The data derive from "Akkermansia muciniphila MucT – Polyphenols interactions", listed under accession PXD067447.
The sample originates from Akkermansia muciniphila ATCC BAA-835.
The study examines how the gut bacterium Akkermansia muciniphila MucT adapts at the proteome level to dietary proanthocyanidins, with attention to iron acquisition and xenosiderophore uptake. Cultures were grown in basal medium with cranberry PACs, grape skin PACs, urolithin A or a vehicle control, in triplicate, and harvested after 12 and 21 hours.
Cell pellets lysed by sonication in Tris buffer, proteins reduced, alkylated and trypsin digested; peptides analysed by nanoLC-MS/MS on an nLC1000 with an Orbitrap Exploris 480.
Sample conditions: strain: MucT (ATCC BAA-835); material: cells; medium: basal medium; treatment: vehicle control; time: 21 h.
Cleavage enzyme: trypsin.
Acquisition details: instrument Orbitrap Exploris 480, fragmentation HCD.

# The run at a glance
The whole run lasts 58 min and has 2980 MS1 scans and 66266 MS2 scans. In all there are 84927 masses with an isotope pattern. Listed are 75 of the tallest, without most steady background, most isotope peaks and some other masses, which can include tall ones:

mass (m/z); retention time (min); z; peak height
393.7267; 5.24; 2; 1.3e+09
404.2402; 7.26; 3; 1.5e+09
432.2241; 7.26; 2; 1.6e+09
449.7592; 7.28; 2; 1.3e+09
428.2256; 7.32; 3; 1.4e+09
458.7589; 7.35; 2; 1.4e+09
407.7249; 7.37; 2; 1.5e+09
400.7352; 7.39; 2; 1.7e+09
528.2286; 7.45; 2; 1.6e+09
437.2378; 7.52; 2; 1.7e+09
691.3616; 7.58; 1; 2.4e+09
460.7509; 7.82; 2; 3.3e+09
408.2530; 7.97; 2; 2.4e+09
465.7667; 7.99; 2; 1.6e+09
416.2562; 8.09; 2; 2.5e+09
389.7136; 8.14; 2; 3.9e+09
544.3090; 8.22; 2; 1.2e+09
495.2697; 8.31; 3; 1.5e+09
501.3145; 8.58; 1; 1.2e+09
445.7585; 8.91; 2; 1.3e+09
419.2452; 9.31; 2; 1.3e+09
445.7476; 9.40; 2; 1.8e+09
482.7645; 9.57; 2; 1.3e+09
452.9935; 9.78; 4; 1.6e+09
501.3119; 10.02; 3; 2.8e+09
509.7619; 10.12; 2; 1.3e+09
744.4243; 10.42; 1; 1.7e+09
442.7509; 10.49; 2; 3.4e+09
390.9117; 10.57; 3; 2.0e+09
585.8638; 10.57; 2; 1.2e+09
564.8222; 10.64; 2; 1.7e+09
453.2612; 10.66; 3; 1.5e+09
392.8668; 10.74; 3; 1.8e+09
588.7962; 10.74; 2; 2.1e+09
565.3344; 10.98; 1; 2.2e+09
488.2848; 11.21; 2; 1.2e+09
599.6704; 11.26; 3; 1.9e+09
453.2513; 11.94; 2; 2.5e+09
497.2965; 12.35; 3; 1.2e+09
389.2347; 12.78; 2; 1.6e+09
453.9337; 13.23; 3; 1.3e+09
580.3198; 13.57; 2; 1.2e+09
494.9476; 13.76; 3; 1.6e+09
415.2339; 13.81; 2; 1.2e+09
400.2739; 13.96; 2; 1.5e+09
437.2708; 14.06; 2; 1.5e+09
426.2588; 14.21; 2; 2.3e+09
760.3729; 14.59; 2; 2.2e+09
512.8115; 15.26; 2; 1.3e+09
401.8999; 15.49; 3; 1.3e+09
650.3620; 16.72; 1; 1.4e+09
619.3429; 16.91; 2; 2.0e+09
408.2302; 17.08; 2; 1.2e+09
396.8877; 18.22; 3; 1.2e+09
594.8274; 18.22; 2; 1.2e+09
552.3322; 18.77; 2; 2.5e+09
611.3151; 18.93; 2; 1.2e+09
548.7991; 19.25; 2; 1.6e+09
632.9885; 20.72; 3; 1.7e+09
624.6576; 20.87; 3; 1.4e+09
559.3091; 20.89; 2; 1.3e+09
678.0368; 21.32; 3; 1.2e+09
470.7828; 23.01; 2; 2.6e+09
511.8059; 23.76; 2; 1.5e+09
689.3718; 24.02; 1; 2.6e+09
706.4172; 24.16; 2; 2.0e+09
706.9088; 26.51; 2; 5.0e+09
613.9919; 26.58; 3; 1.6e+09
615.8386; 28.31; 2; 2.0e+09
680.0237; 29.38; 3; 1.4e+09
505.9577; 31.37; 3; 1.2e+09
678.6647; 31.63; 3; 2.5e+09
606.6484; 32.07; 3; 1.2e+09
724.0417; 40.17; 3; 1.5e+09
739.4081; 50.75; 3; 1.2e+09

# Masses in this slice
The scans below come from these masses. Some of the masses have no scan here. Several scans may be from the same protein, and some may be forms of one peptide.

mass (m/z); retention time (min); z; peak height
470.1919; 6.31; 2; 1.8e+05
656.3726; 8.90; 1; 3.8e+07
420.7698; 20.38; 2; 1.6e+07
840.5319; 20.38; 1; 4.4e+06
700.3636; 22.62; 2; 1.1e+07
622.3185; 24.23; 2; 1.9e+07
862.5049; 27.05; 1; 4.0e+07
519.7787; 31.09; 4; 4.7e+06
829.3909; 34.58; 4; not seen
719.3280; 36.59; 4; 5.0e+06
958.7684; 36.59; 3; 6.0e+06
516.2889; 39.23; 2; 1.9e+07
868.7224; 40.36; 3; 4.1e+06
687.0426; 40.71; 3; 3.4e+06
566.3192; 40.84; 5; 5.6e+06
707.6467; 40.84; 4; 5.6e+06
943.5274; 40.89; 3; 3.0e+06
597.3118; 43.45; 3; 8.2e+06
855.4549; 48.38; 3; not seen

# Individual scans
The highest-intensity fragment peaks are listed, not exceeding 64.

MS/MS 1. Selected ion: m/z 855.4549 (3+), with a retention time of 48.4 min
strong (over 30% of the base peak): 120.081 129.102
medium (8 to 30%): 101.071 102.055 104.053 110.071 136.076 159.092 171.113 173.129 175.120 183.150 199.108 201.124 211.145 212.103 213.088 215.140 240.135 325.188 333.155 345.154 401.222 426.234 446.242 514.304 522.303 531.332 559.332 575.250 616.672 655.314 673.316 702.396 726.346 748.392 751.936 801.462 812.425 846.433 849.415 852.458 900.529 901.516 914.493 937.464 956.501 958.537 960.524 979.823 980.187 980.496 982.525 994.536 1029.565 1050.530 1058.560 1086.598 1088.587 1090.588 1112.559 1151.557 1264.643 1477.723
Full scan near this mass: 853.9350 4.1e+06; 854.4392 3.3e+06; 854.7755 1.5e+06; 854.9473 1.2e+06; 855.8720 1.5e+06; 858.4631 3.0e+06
Possible peptides: unknown

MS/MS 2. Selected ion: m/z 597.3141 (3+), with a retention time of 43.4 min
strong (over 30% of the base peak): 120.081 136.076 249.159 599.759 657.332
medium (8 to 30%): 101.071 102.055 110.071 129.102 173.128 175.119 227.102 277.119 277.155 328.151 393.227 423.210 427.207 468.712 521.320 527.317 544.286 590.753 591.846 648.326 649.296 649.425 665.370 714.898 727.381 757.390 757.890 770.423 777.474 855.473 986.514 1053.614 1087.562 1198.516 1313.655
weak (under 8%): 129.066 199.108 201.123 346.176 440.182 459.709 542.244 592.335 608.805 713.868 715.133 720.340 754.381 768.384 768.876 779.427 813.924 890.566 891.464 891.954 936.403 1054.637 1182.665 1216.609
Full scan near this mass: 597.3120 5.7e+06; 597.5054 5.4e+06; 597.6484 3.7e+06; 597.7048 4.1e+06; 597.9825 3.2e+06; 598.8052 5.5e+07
Possible peptides:
1. YLSLPETMKEYFLR: 0.99
Source protein: UDP-N-acetylmuramate (Amuc_0681, B2UPY3)
Assignments:
102.055	imm E
120.081	imm F
136.076	imm Y
173.128	int LS-CO
175.119	y1
199.108	int PE-CO
201.123	int LS
227.102	int PE
249.159	a2
277.155	b2
328.151	int PET
346.176	b3-H2O
440.182	int EYF
544.286	y8(2+)
608.805	y9(2+)
648.326	y10-H2O(2+)
657.332	y10(2+)
713.868	y11(2+)
727.381	y5
757.390	y12(2+)
757.890	y12(2+) isotope
855.473	y6
986.514	y7
1087.562	y8
1216.609	y9
1313.655	y10

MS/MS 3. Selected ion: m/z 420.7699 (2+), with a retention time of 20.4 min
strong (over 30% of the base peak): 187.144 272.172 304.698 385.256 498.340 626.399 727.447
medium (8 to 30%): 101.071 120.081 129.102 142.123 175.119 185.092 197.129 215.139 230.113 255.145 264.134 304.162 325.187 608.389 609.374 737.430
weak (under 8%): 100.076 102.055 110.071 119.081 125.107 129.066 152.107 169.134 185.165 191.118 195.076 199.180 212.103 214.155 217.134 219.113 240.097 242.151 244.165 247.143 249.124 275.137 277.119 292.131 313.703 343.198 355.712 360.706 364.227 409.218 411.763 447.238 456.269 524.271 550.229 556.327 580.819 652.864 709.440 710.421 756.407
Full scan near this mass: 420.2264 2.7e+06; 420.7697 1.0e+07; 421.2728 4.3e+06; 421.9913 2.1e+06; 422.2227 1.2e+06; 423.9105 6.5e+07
Possible peptides:
1. LTQIIPR: 0.99
Source protein: UDP-N-acetylmuramate (Amuc_0681, B2UPY3)
Assignments:
101.071	imm Q
175.119	y1
187.144	a2
197.129	b2-H2O
212.103	int TQ-H2O
214.155	int QI-CO
215.139	b2
230.113	int TQ
242.151	int QI
255.145	y2-NH3
272.172	y2
313.703	y5(2+)
325.187	b3-H2O
343.198	b3
355.712	y6-NH3(2+)
364.227	y6(2+)
385.256	y3
411.763	prec-H2O(2+)
498.340	y4
609.374	y5-NH3
626.399	y5
709.440	y6-H2O
710.421	y6-NH3
727.447	y6

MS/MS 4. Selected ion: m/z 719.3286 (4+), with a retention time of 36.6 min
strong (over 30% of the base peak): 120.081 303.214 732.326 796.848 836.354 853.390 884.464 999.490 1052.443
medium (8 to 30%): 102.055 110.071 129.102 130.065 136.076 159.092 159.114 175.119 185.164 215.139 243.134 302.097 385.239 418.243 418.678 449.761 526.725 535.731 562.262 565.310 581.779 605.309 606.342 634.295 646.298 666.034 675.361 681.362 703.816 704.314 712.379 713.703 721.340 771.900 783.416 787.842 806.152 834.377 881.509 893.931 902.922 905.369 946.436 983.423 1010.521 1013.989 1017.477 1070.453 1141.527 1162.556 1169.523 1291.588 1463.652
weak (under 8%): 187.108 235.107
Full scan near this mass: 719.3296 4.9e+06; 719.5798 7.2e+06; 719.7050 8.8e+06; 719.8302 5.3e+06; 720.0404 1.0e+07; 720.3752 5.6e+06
Possible peptides:
1. GGRFTDSDFSVLEGDEYDTAFFDKR: 0.99
Source protein: UDP-N-acetylmuramate (Amuc_0681, B2UPY3)
Assignments:
102.055	imm E
120.081	imm F
136.076	imm Y
159.114	int SV-CO
175.119	y1
187.108	int SV
215.139	int LE-CO
235.107	int FS
243.134	int LE
302.097	int EGD
303.214	y2
418.243	y3
418.678	b8(2+)
526.725	b10-H2O(2+)
535.731	b10(2+)
565.310	y4
581.779	y9(2+)
634.295	b6
646.298	y10(2+)
703.816	y11(2+)
704.314	y11(2+) isotope
712.379	y5
732.326	y12(2+)
783.416	y6
787.842	y13-H2O(2+)
796.848	y13(2+)
836.354	b8
853.390	y14(2+)
884.464	y7
902.922	y15(2+)
946.436	y16(2+)
983.423	b9
999.490	y8
1052.443	b10-H2O
1070.453	b10
1141.527	a11
1162.556	y9
1169.523	b11
1291.588	y10
1463.652	y12

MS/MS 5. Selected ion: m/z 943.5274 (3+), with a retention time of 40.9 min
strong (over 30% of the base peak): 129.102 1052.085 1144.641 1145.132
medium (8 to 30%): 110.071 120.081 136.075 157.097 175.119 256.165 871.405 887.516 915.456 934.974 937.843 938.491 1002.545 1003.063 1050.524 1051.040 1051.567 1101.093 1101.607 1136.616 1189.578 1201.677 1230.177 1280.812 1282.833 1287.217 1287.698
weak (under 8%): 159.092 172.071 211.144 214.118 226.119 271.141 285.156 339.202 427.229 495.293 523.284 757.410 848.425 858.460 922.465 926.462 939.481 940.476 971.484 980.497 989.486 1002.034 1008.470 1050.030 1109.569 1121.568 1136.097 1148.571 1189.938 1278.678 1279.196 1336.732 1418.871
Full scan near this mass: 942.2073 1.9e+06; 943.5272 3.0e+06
Possible peptides:
1. GVVNGISVVDDFAHHPTAIKQ(+0.98)AILGLR: 0.65
2. GVVNGISVVDDFAHHPTAIKQAILGLR via the M+1 peak: 0.20
Either deamidation, or the instrument picked a heavier isotope.
Source protein: UDP-N-acetylmuramate (Amuc_0681, B2UPY3)
Assignments (first sequence):
110.071	imm H
120.081	imm F
129.102	a2
157.097	b2
172.071	int NG
175.119	y1
214.118	int VN
256.165	b3
271.141	int VNG
285.156	int NGI
427.229	b5
523.284	b6-NH3
887.516	y16(2+)
937.843	prec-NH3(3+)
1002.545	y18(2+)
1052.085	y19(2+)
1101.607	y20(2+)
1136.097	y21-H2O(2+)
1136.616	y21-NH3(2+)
1145.132	y21(2+)
1201.677	y22(2+)
1230.177	y23(2+)
1278.678	y24-NH3(2+)
1287.217	y24(2+)
1336.732	y25(2+)
1418.871	y13

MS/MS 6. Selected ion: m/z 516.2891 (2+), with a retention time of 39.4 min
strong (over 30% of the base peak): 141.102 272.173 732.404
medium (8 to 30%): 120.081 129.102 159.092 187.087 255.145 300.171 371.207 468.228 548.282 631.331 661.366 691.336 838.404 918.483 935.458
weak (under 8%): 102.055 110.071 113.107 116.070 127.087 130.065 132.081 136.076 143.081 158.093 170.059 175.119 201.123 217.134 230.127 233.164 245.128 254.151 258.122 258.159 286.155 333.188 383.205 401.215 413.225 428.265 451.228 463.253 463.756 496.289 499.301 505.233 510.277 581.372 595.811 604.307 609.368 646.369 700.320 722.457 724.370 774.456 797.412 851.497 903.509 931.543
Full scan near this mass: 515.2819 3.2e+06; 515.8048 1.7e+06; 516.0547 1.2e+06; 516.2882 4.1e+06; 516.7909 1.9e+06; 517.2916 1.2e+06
Possible peptides:
1. IWAIFEPR: 0.99
Source protein: UDP-N-acetylmuramate (Amuc_0681, B2UPY3)
Assignments:
102.055	imm E
120.081	imm F
158.093	y1-NH3
159.092	imm W
175.119	y1
230.127	int WA-CO
255.145	y2-NH3
258.122	int WA
272.173	y2
300.171	b2
371.207	b3
383.205	y3-H2O
401.215	y3
451.228	y7-NH3(2+)
548.282	y4
661.366	y5
732.404	y6
918.483	y7

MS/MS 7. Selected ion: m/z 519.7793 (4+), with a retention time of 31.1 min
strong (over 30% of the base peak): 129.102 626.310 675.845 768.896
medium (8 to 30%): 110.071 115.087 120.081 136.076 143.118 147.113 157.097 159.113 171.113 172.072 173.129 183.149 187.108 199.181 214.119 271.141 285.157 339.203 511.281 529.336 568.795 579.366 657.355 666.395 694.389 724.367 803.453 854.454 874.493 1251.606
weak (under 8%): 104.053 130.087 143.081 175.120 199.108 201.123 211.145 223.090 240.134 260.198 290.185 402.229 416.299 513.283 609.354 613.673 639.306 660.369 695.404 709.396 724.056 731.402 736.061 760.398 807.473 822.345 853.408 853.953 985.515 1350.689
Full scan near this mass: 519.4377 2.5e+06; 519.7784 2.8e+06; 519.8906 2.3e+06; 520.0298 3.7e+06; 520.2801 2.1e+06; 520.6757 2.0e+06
Possible peptides:
1. GVVNGISVVDDFAHHPTAIK: 0.99
Source protein: UDP-N-acetylmuramate (Amuc_0681, B2UPY3)
Assignments:
110.071	imm H
120.081	imm F
129.102	a2
130.087	y1-NH3
143.118	int GI-CO
147.113	y1
157.097	b2
159.113	int SV-CO
171.113	int GI
172.072	int NG
173.129	int IS-CO
187.108	int SV
199.108	int PT
201.123	int IS
214.119	int VN
260.198	y2
271.141	int VNG
285.157	int NGI
402.229	y7(2+)
511.281	y9(2+)
529.336	y5
568.795	y10(2+)
626.310	y11(2+)
666.395	y6
675.845	y12(2+)
768.896	y14(2+)
803.453	y7
807.473	b9-H2O
853.953	y16(2+)
874.493	y8
1251.606	y11
1350.689	y12

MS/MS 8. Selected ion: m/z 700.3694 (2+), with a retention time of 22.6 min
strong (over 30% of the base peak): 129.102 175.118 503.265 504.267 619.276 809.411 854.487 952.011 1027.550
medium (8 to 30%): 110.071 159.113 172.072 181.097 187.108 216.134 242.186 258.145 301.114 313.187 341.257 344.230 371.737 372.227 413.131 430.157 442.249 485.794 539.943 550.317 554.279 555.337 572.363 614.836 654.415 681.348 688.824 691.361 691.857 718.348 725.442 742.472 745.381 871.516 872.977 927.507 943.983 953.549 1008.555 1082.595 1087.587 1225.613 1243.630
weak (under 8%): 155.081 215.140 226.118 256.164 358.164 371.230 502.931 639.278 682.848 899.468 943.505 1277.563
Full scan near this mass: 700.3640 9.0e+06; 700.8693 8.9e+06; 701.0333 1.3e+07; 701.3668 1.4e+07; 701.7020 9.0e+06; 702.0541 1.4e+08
Possible peptides:
1. GNEEVEAVLQRR: 0.99
Source protein: UDP-N-acetylmuramate (Amuc_0681, B2UPY3)
Assignments:
172.072	b2
175.118	y1
301.114	b3
371.737	y6(2+)
413.131	b4-NH3
430.157	b4
442.249	y3-NH3
485.794	y8(2+)
550.317	y9(2+)
555.337	y4-NH3
572.363	y4
614.836	y10(2+)
691.361	prec-H2O(2+)
691.857	prec-NH3(2+)
725.442	y6-NH3
742.472	y6
854.487	y7-NH3
871.516	y7
953.549	y8-NH3
1082.595	y9-NH3
1225.613	b11

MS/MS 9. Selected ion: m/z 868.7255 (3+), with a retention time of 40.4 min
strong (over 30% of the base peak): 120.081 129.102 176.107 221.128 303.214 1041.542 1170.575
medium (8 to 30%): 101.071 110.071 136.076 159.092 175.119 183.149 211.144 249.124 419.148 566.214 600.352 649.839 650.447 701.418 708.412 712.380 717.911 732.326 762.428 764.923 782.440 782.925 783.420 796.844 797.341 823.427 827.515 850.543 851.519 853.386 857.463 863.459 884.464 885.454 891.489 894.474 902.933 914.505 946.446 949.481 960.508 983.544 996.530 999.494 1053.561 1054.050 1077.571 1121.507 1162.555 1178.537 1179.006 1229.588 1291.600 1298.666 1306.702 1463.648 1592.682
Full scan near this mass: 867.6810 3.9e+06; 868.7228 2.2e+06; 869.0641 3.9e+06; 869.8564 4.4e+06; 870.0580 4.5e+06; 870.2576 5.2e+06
Compared with scan 4, this peptide measures about 270.13 Da lighter. The peaks in common include scan 4's y9, y10, y12, y12(2+), y13(2+), y14(2+), y15(2+) and y16(2+). Shifted by that mass: scan 4's b8 to 566.214 (b5 here).
Possible peptides:
1. FTDSDFSVLEGDEYDTAFFDKR: 0.90
Source protein: UDP-N-acetylmuramate (Amuc_0681, B2UPY3)
Assignments:
120.081	imm F
136.076	imm Y
175.119	y1
221.128	a2
249.124	b2
303.214	y2
566.214	b5
712.380	y5
732.326	y12(2+)
783.420	y6
796.844	y13(2+)
797.341	y13(2+) isotope
853.386	y14(2+)
884.464	y7
902.933	y15(2+)
946.446	y16(2+)
999.494	y8
1162.555	y9
1178.537	y20(2+)
1291.600	y10
1463.648	y12
1592.682	y13

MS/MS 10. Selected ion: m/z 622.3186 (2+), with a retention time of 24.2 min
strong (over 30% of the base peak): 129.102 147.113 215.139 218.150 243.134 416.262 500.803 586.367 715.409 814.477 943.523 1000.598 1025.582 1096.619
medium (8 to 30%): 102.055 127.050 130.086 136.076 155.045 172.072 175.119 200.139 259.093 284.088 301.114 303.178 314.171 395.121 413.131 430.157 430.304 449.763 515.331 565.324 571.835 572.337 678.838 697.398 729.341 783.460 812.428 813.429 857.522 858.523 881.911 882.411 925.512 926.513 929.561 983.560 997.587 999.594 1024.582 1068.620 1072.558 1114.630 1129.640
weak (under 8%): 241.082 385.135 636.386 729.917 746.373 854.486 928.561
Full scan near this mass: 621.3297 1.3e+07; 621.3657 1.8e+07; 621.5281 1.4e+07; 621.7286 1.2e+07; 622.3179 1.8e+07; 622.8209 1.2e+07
Compared with scan 8, the neutral mass is about 156.10 Da lighter. The peaks in common include scan 8's b2, b3, b4 and y1. Shifted by that mass: that scan's y4 to 416.262 (y3 here), y6 to 586.367 (y5 here), y7 to 715.409 (y6 here).
Possible peptides:
1. GNEEVEAVLQR: 0.99
Source protein: UDP-N-acetylmuramate (Amuc_0681, B2UPY3)
Assignments:
102.055	imm E
155.045	b2-NH3
172.072	b2
175.119	y1
284.088	b3-NH3
301.114	b3
303.178	y2
413.131	b4-NH3
416.262	y3
430.157	b4
515.331	y4
586.367	y5
697.398	y6-H2O
715.409	y6
814.477	y7
925.512	y8-H2O
943.523	y8
1072.558	y9

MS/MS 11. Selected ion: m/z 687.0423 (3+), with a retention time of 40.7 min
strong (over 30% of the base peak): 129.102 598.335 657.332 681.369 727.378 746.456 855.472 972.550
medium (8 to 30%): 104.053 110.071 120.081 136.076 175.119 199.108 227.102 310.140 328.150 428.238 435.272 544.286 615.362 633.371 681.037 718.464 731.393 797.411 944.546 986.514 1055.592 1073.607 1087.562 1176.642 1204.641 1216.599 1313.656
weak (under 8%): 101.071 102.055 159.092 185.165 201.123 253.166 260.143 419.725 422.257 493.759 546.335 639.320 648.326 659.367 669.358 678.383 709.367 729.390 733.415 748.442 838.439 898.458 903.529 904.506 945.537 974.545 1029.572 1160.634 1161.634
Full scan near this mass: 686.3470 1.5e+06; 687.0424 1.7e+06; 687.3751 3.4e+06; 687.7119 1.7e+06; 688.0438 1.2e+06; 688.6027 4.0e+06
Against scan 2, this peptide measures about 269.18 Da heavier. Shared peaks include that scan's y5, y6, y7, y8, y8(2+), y9, y10 and y10(2+). Moved by the same mass: scan 2's b2 to 546.335 (b4 here).
Possible peptides:
1. LRYLSLPETMKEYFLR: 0.99
Source protein: UDP-N-acetylmuramate (Amuc_0681, B2UPY3)
Assignments:
102.055	imm E
104.053	imm M
120.081	imm F
136.076	imm Y
175.119	y1
199.108	int PE-CO
201.123	int LS
227.102	int PE
253.166	b2-NH3
260.143	int MK
310.140	int PET-H2O
328.150	int PET
419.725	y6-NH3(2+)
422.257	b7(2+)
428.238	y6(2+)
435.272	y3
493.759	y7(2+)
544.286	y8(2+)
546.335	b4
598.335	y4
615.362	b5-H2O
633.371	b5
648.326	y10-H2O(2+)
657.332	y10(2+)
681.037	prec-H2O(3+)
681.369	prec-NH3(3+)
709.367	y5-H2O
718.464	a6
727.378	y5
731.393	b12(2+)
746.456	b6
838.439	y6-NH3
855.472	y6
972.550	b8
986.514	y7
1055.592	b9-H2O
1073.607	b9
1087.562	y8
1176.642	a10
1204.641	b10
1216.599	y9
1313.656	y10

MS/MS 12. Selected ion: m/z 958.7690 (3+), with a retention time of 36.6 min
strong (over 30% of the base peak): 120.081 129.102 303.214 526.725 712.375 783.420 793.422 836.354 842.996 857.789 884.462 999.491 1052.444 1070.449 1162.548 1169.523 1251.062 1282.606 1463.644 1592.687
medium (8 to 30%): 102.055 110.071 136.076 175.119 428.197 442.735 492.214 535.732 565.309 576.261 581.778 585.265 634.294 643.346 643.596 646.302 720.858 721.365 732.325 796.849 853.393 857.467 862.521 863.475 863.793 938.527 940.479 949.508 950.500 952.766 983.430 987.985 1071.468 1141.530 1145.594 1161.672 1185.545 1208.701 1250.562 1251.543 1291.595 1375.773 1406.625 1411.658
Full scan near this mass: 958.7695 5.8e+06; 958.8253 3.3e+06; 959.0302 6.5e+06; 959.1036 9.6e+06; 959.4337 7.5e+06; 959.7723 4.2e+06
The same neutral mass as scan 4, in a different charge state and at about the same time. Recurring here: that scan's y9, y9(2+), y10, y10(2+), y12, y12(2+), y13(2+) and y14(2+).
Possible peptides:
1. GGRFTDSDFSVLEGDEYDTAFFDKR: 0.99
Source protein: UDP-N-acetylmuramate (Amuc_0681, B2UPY3)
Assignments:
102.055	imm E
120.081	imm F
136.076	imm Y
175.119	y1
303.214	y2
442.735	y7(2+)
492.214	b9(2+)
526.725	b10-H2O(2+)
535.732	b10(2+)
565.309	y4
576.261	b11-H2O(2+)
581.778	y9(2+)
585.265	b11(2+)
634.294	b6
646.302	y10(2+)
712.375	y5
732.325	y12(2+)
783.420	y6
796.849	y13(2+)
836.354	b8
853.393	y14(2+)
884.462	y7
952.766	prec-H2O(3+)
983.430	b9
999.491	y8
1052.444	b10-H2O
1070.449	b10
1141.530	a11
1162.548	y9
1169.523	b11
1282.606	b12
1291.595	y10
1406.625	y11
1411.658	b13
1463.644	y12
1592.687	y13

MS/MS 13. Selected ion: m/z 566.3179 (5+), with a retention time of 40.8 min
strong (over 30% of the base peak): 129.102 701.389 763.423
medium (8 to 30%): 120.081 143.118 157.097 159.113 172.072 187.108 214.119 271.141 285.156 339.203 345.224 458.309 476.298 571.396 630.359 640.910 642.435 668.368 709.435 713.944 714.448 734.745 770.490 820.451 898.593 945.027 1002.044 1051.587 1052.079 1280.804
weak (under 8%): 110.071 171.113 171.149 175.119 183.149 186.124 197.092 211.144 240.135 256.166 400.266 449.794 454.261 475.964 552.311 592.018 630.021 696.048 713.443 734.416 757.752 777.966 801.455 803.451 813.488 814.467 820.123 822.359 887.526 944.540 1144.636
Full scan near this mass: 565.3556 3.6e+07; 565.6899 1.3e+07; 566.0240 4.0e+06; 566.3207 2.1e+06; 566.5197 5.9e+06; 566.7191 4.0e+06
Relative to scan 7, the neutral mass is about 751.47 Da heavier. The peaks in common include scan 7's b2. Shifted by that mass, divided by the ion's charge: that scan's y1 to 898.593 (y8 here), y5 to 1280.804 (y12 here), y7(2+) to 777.966 (y14(2+) here), y10(2+) to 944.540 (y17(2+) here), y11(2+) to 1002.044 (y18(2+) here).
Possible peptides:
1. GVVNGISVVDDFAHHPTAIKQAILGLR: 0.99
Source protein: UDP-N-acetylmuramate (Amuc_0681, B2UPY3)
Assignments:
110.071	imm H
120.081	imm F
129.102	a2
143.118	int GI-CO
157.097	b2
159.113	int SV-CO
171.113	int GI
172.072	int NG
175.119	y1
186.124	int VN-CO
187.108	int SV
214.119	int VN
256.166	b3
271.141	int VNG
285.156	int NGI
345.224	y3
449.794	y8(2+)
458.309	y4
571.396	y5
630.021	y17(3+)
630.359	y17(3+) isotope
640.910	y12(2+)
642.435	y6
668.368	y18(3+)
701.389	y19(3+)
709.435	y13(2+)
734.416	y20(3+)
734.745	y20(3+) isotope
763.423	y21(3+)
770.490	y7
777.966	y14(2+)
813.488	y15(2+)
820.123	y23(3+)
820.451	y23(3+) isotope
898.593	y8
944.540	y17(2+)
1002.044	y18(2+)
1051.587	y19(2+)
1144.636	y21(2+)
1280.804	y12

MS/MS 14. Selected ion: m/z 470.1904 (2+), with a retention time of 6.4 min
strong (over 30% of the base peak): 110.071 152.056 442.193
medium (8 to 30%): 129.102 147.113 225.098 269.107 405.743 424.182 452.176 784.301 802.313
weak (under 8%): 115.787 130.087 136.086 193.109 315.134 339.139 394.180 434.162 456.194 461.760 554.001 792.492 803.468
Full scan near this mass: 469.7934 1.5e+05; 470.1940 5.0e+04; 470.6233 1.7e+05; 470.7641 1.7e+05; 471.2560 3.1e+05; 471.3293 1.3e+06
Possible peptides: none found

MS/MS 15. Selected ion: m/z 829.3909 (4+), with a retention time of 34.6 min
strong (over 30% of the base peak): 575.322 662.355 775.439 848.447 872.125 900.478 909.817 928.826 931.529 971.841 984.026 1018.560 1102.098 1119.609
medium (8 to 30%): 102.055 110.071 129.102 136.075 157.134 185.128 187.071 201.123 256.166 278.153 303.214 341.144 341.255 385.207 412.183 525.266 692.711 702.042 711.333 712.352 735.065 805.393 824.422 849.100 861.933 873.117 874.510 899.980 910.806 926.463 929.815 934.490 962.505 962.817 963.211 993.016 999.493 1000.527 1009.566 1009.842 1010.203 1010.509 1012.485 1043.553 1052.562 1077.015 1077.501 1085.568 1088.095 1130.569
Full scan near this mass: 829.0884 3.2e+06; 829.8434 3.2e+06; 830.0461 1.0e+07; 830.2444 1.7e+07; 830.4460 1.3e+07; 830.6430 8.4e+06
Compared with scan 12, the neutral mass is about 440.25 Da heavier. Shared peaks include scan 12's y2 and y8. Shifted by that mass, divided by the ion's charge: that scan's b9(2+) to 712.352 (b13(2+) here), b11(2+) to 805.393 (b15(2+) here).
Possible peptides:
1. NLGRGGRFTDSDFSVLEGDEYDTAFFDKR: 0.90
Source protein: UDP-N-acetylmuramate (Amuc_0681, B2UPY3)
Assignments:
102.055	imm E
136.075	imm Y
278.153	b6(2+)
303.214	y2
712.352	b13(2+)
805.393	b15(2+)
861.933	b16(2+)
926.463	b17(2+)
999.493	y8
1012.485	b19(2+)
1077.015	b20(2+)
1077.501	y18(2+)

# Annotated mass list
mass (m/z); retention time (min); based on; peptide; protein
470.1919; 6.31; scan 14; no label; -
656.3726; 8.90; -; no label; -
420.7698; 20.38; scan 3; LTQIIPR; UDP-N-acetylmuramate (B2UPY3)
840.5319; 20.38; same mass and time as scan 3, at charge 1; LTQIIPR; UDP-N-acetylmuramate (B2UPY3)
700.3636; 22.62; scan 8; GNEEVEAVLQRR; UDP-N-acetylmuramate (B2UPY3)
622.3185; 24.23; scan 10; GNEEVEAVLQR; UDP-N-acetylmuramate (B2UPY3)
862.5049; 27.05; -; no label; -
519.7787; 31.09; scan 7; GVVNGISVVDDFAHHPTAIK; UDP-N-acetylmuramate (B2UPY3)
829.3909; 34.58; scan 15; NLGRGGRFTDSDFSVLEGDEYDTAFFDKR; UDP-N-acetylmuramate (B2UPY3)
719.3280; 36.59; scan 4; GGRFTDSDFSVLEGDEYDTAFFDKR; UDP-N-acetylmuramate (B2UPY3)
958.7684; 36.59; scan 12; GGRFTDSDFSVLEGDEYDTAFFDKR; UDP-N-acetylmuramate (B2UPY3)
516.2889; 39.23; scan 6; IWAIFEPR; UDP-N-acetylmuramate (B2UPY3)
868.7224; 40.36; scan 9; FTDSDFSVLEGDEYDTAFFDKR; UDP-N-acetylmuramate (B2UPY3)
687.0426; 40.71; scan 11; LRYLSLPETMKEYFLR; UDP-N-acetylmuramate (B2UPY3)
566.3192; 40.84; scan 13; GVVNGISVVDDFAHHPTAIKQAILGLR; UDP-N-acetylmuramate (B2UPY3)
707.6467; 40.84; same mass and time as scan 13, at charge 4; GVVNGISVVDDFAHHPTAIKQAILGLR; UDP-N-acetylmuramate (B2UPY3)
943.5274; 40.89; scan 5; GVVNGISVVDDFAHHPTAIKQ(+0.98)AILGLR (uncertain); UDP-N-acetylmuramate (B2UPY3)
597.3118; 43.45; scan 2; YLSLPETMKEYFLR; UDP-N-acetylmuramate (B2UPY3)
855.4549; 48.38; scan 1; no label; -

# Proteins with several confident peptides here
- Scans 2, 3, 4, 5, 6, 7, 8, 9, 10, 11, 12, 13 and 15: 11 peptides of UDP-N-acetylmuramate (Amuc_0681, B2UPY3). These scans cover residues 76-103, 144-172, 209-215, 319-345 and 353-360 of its 460 residues.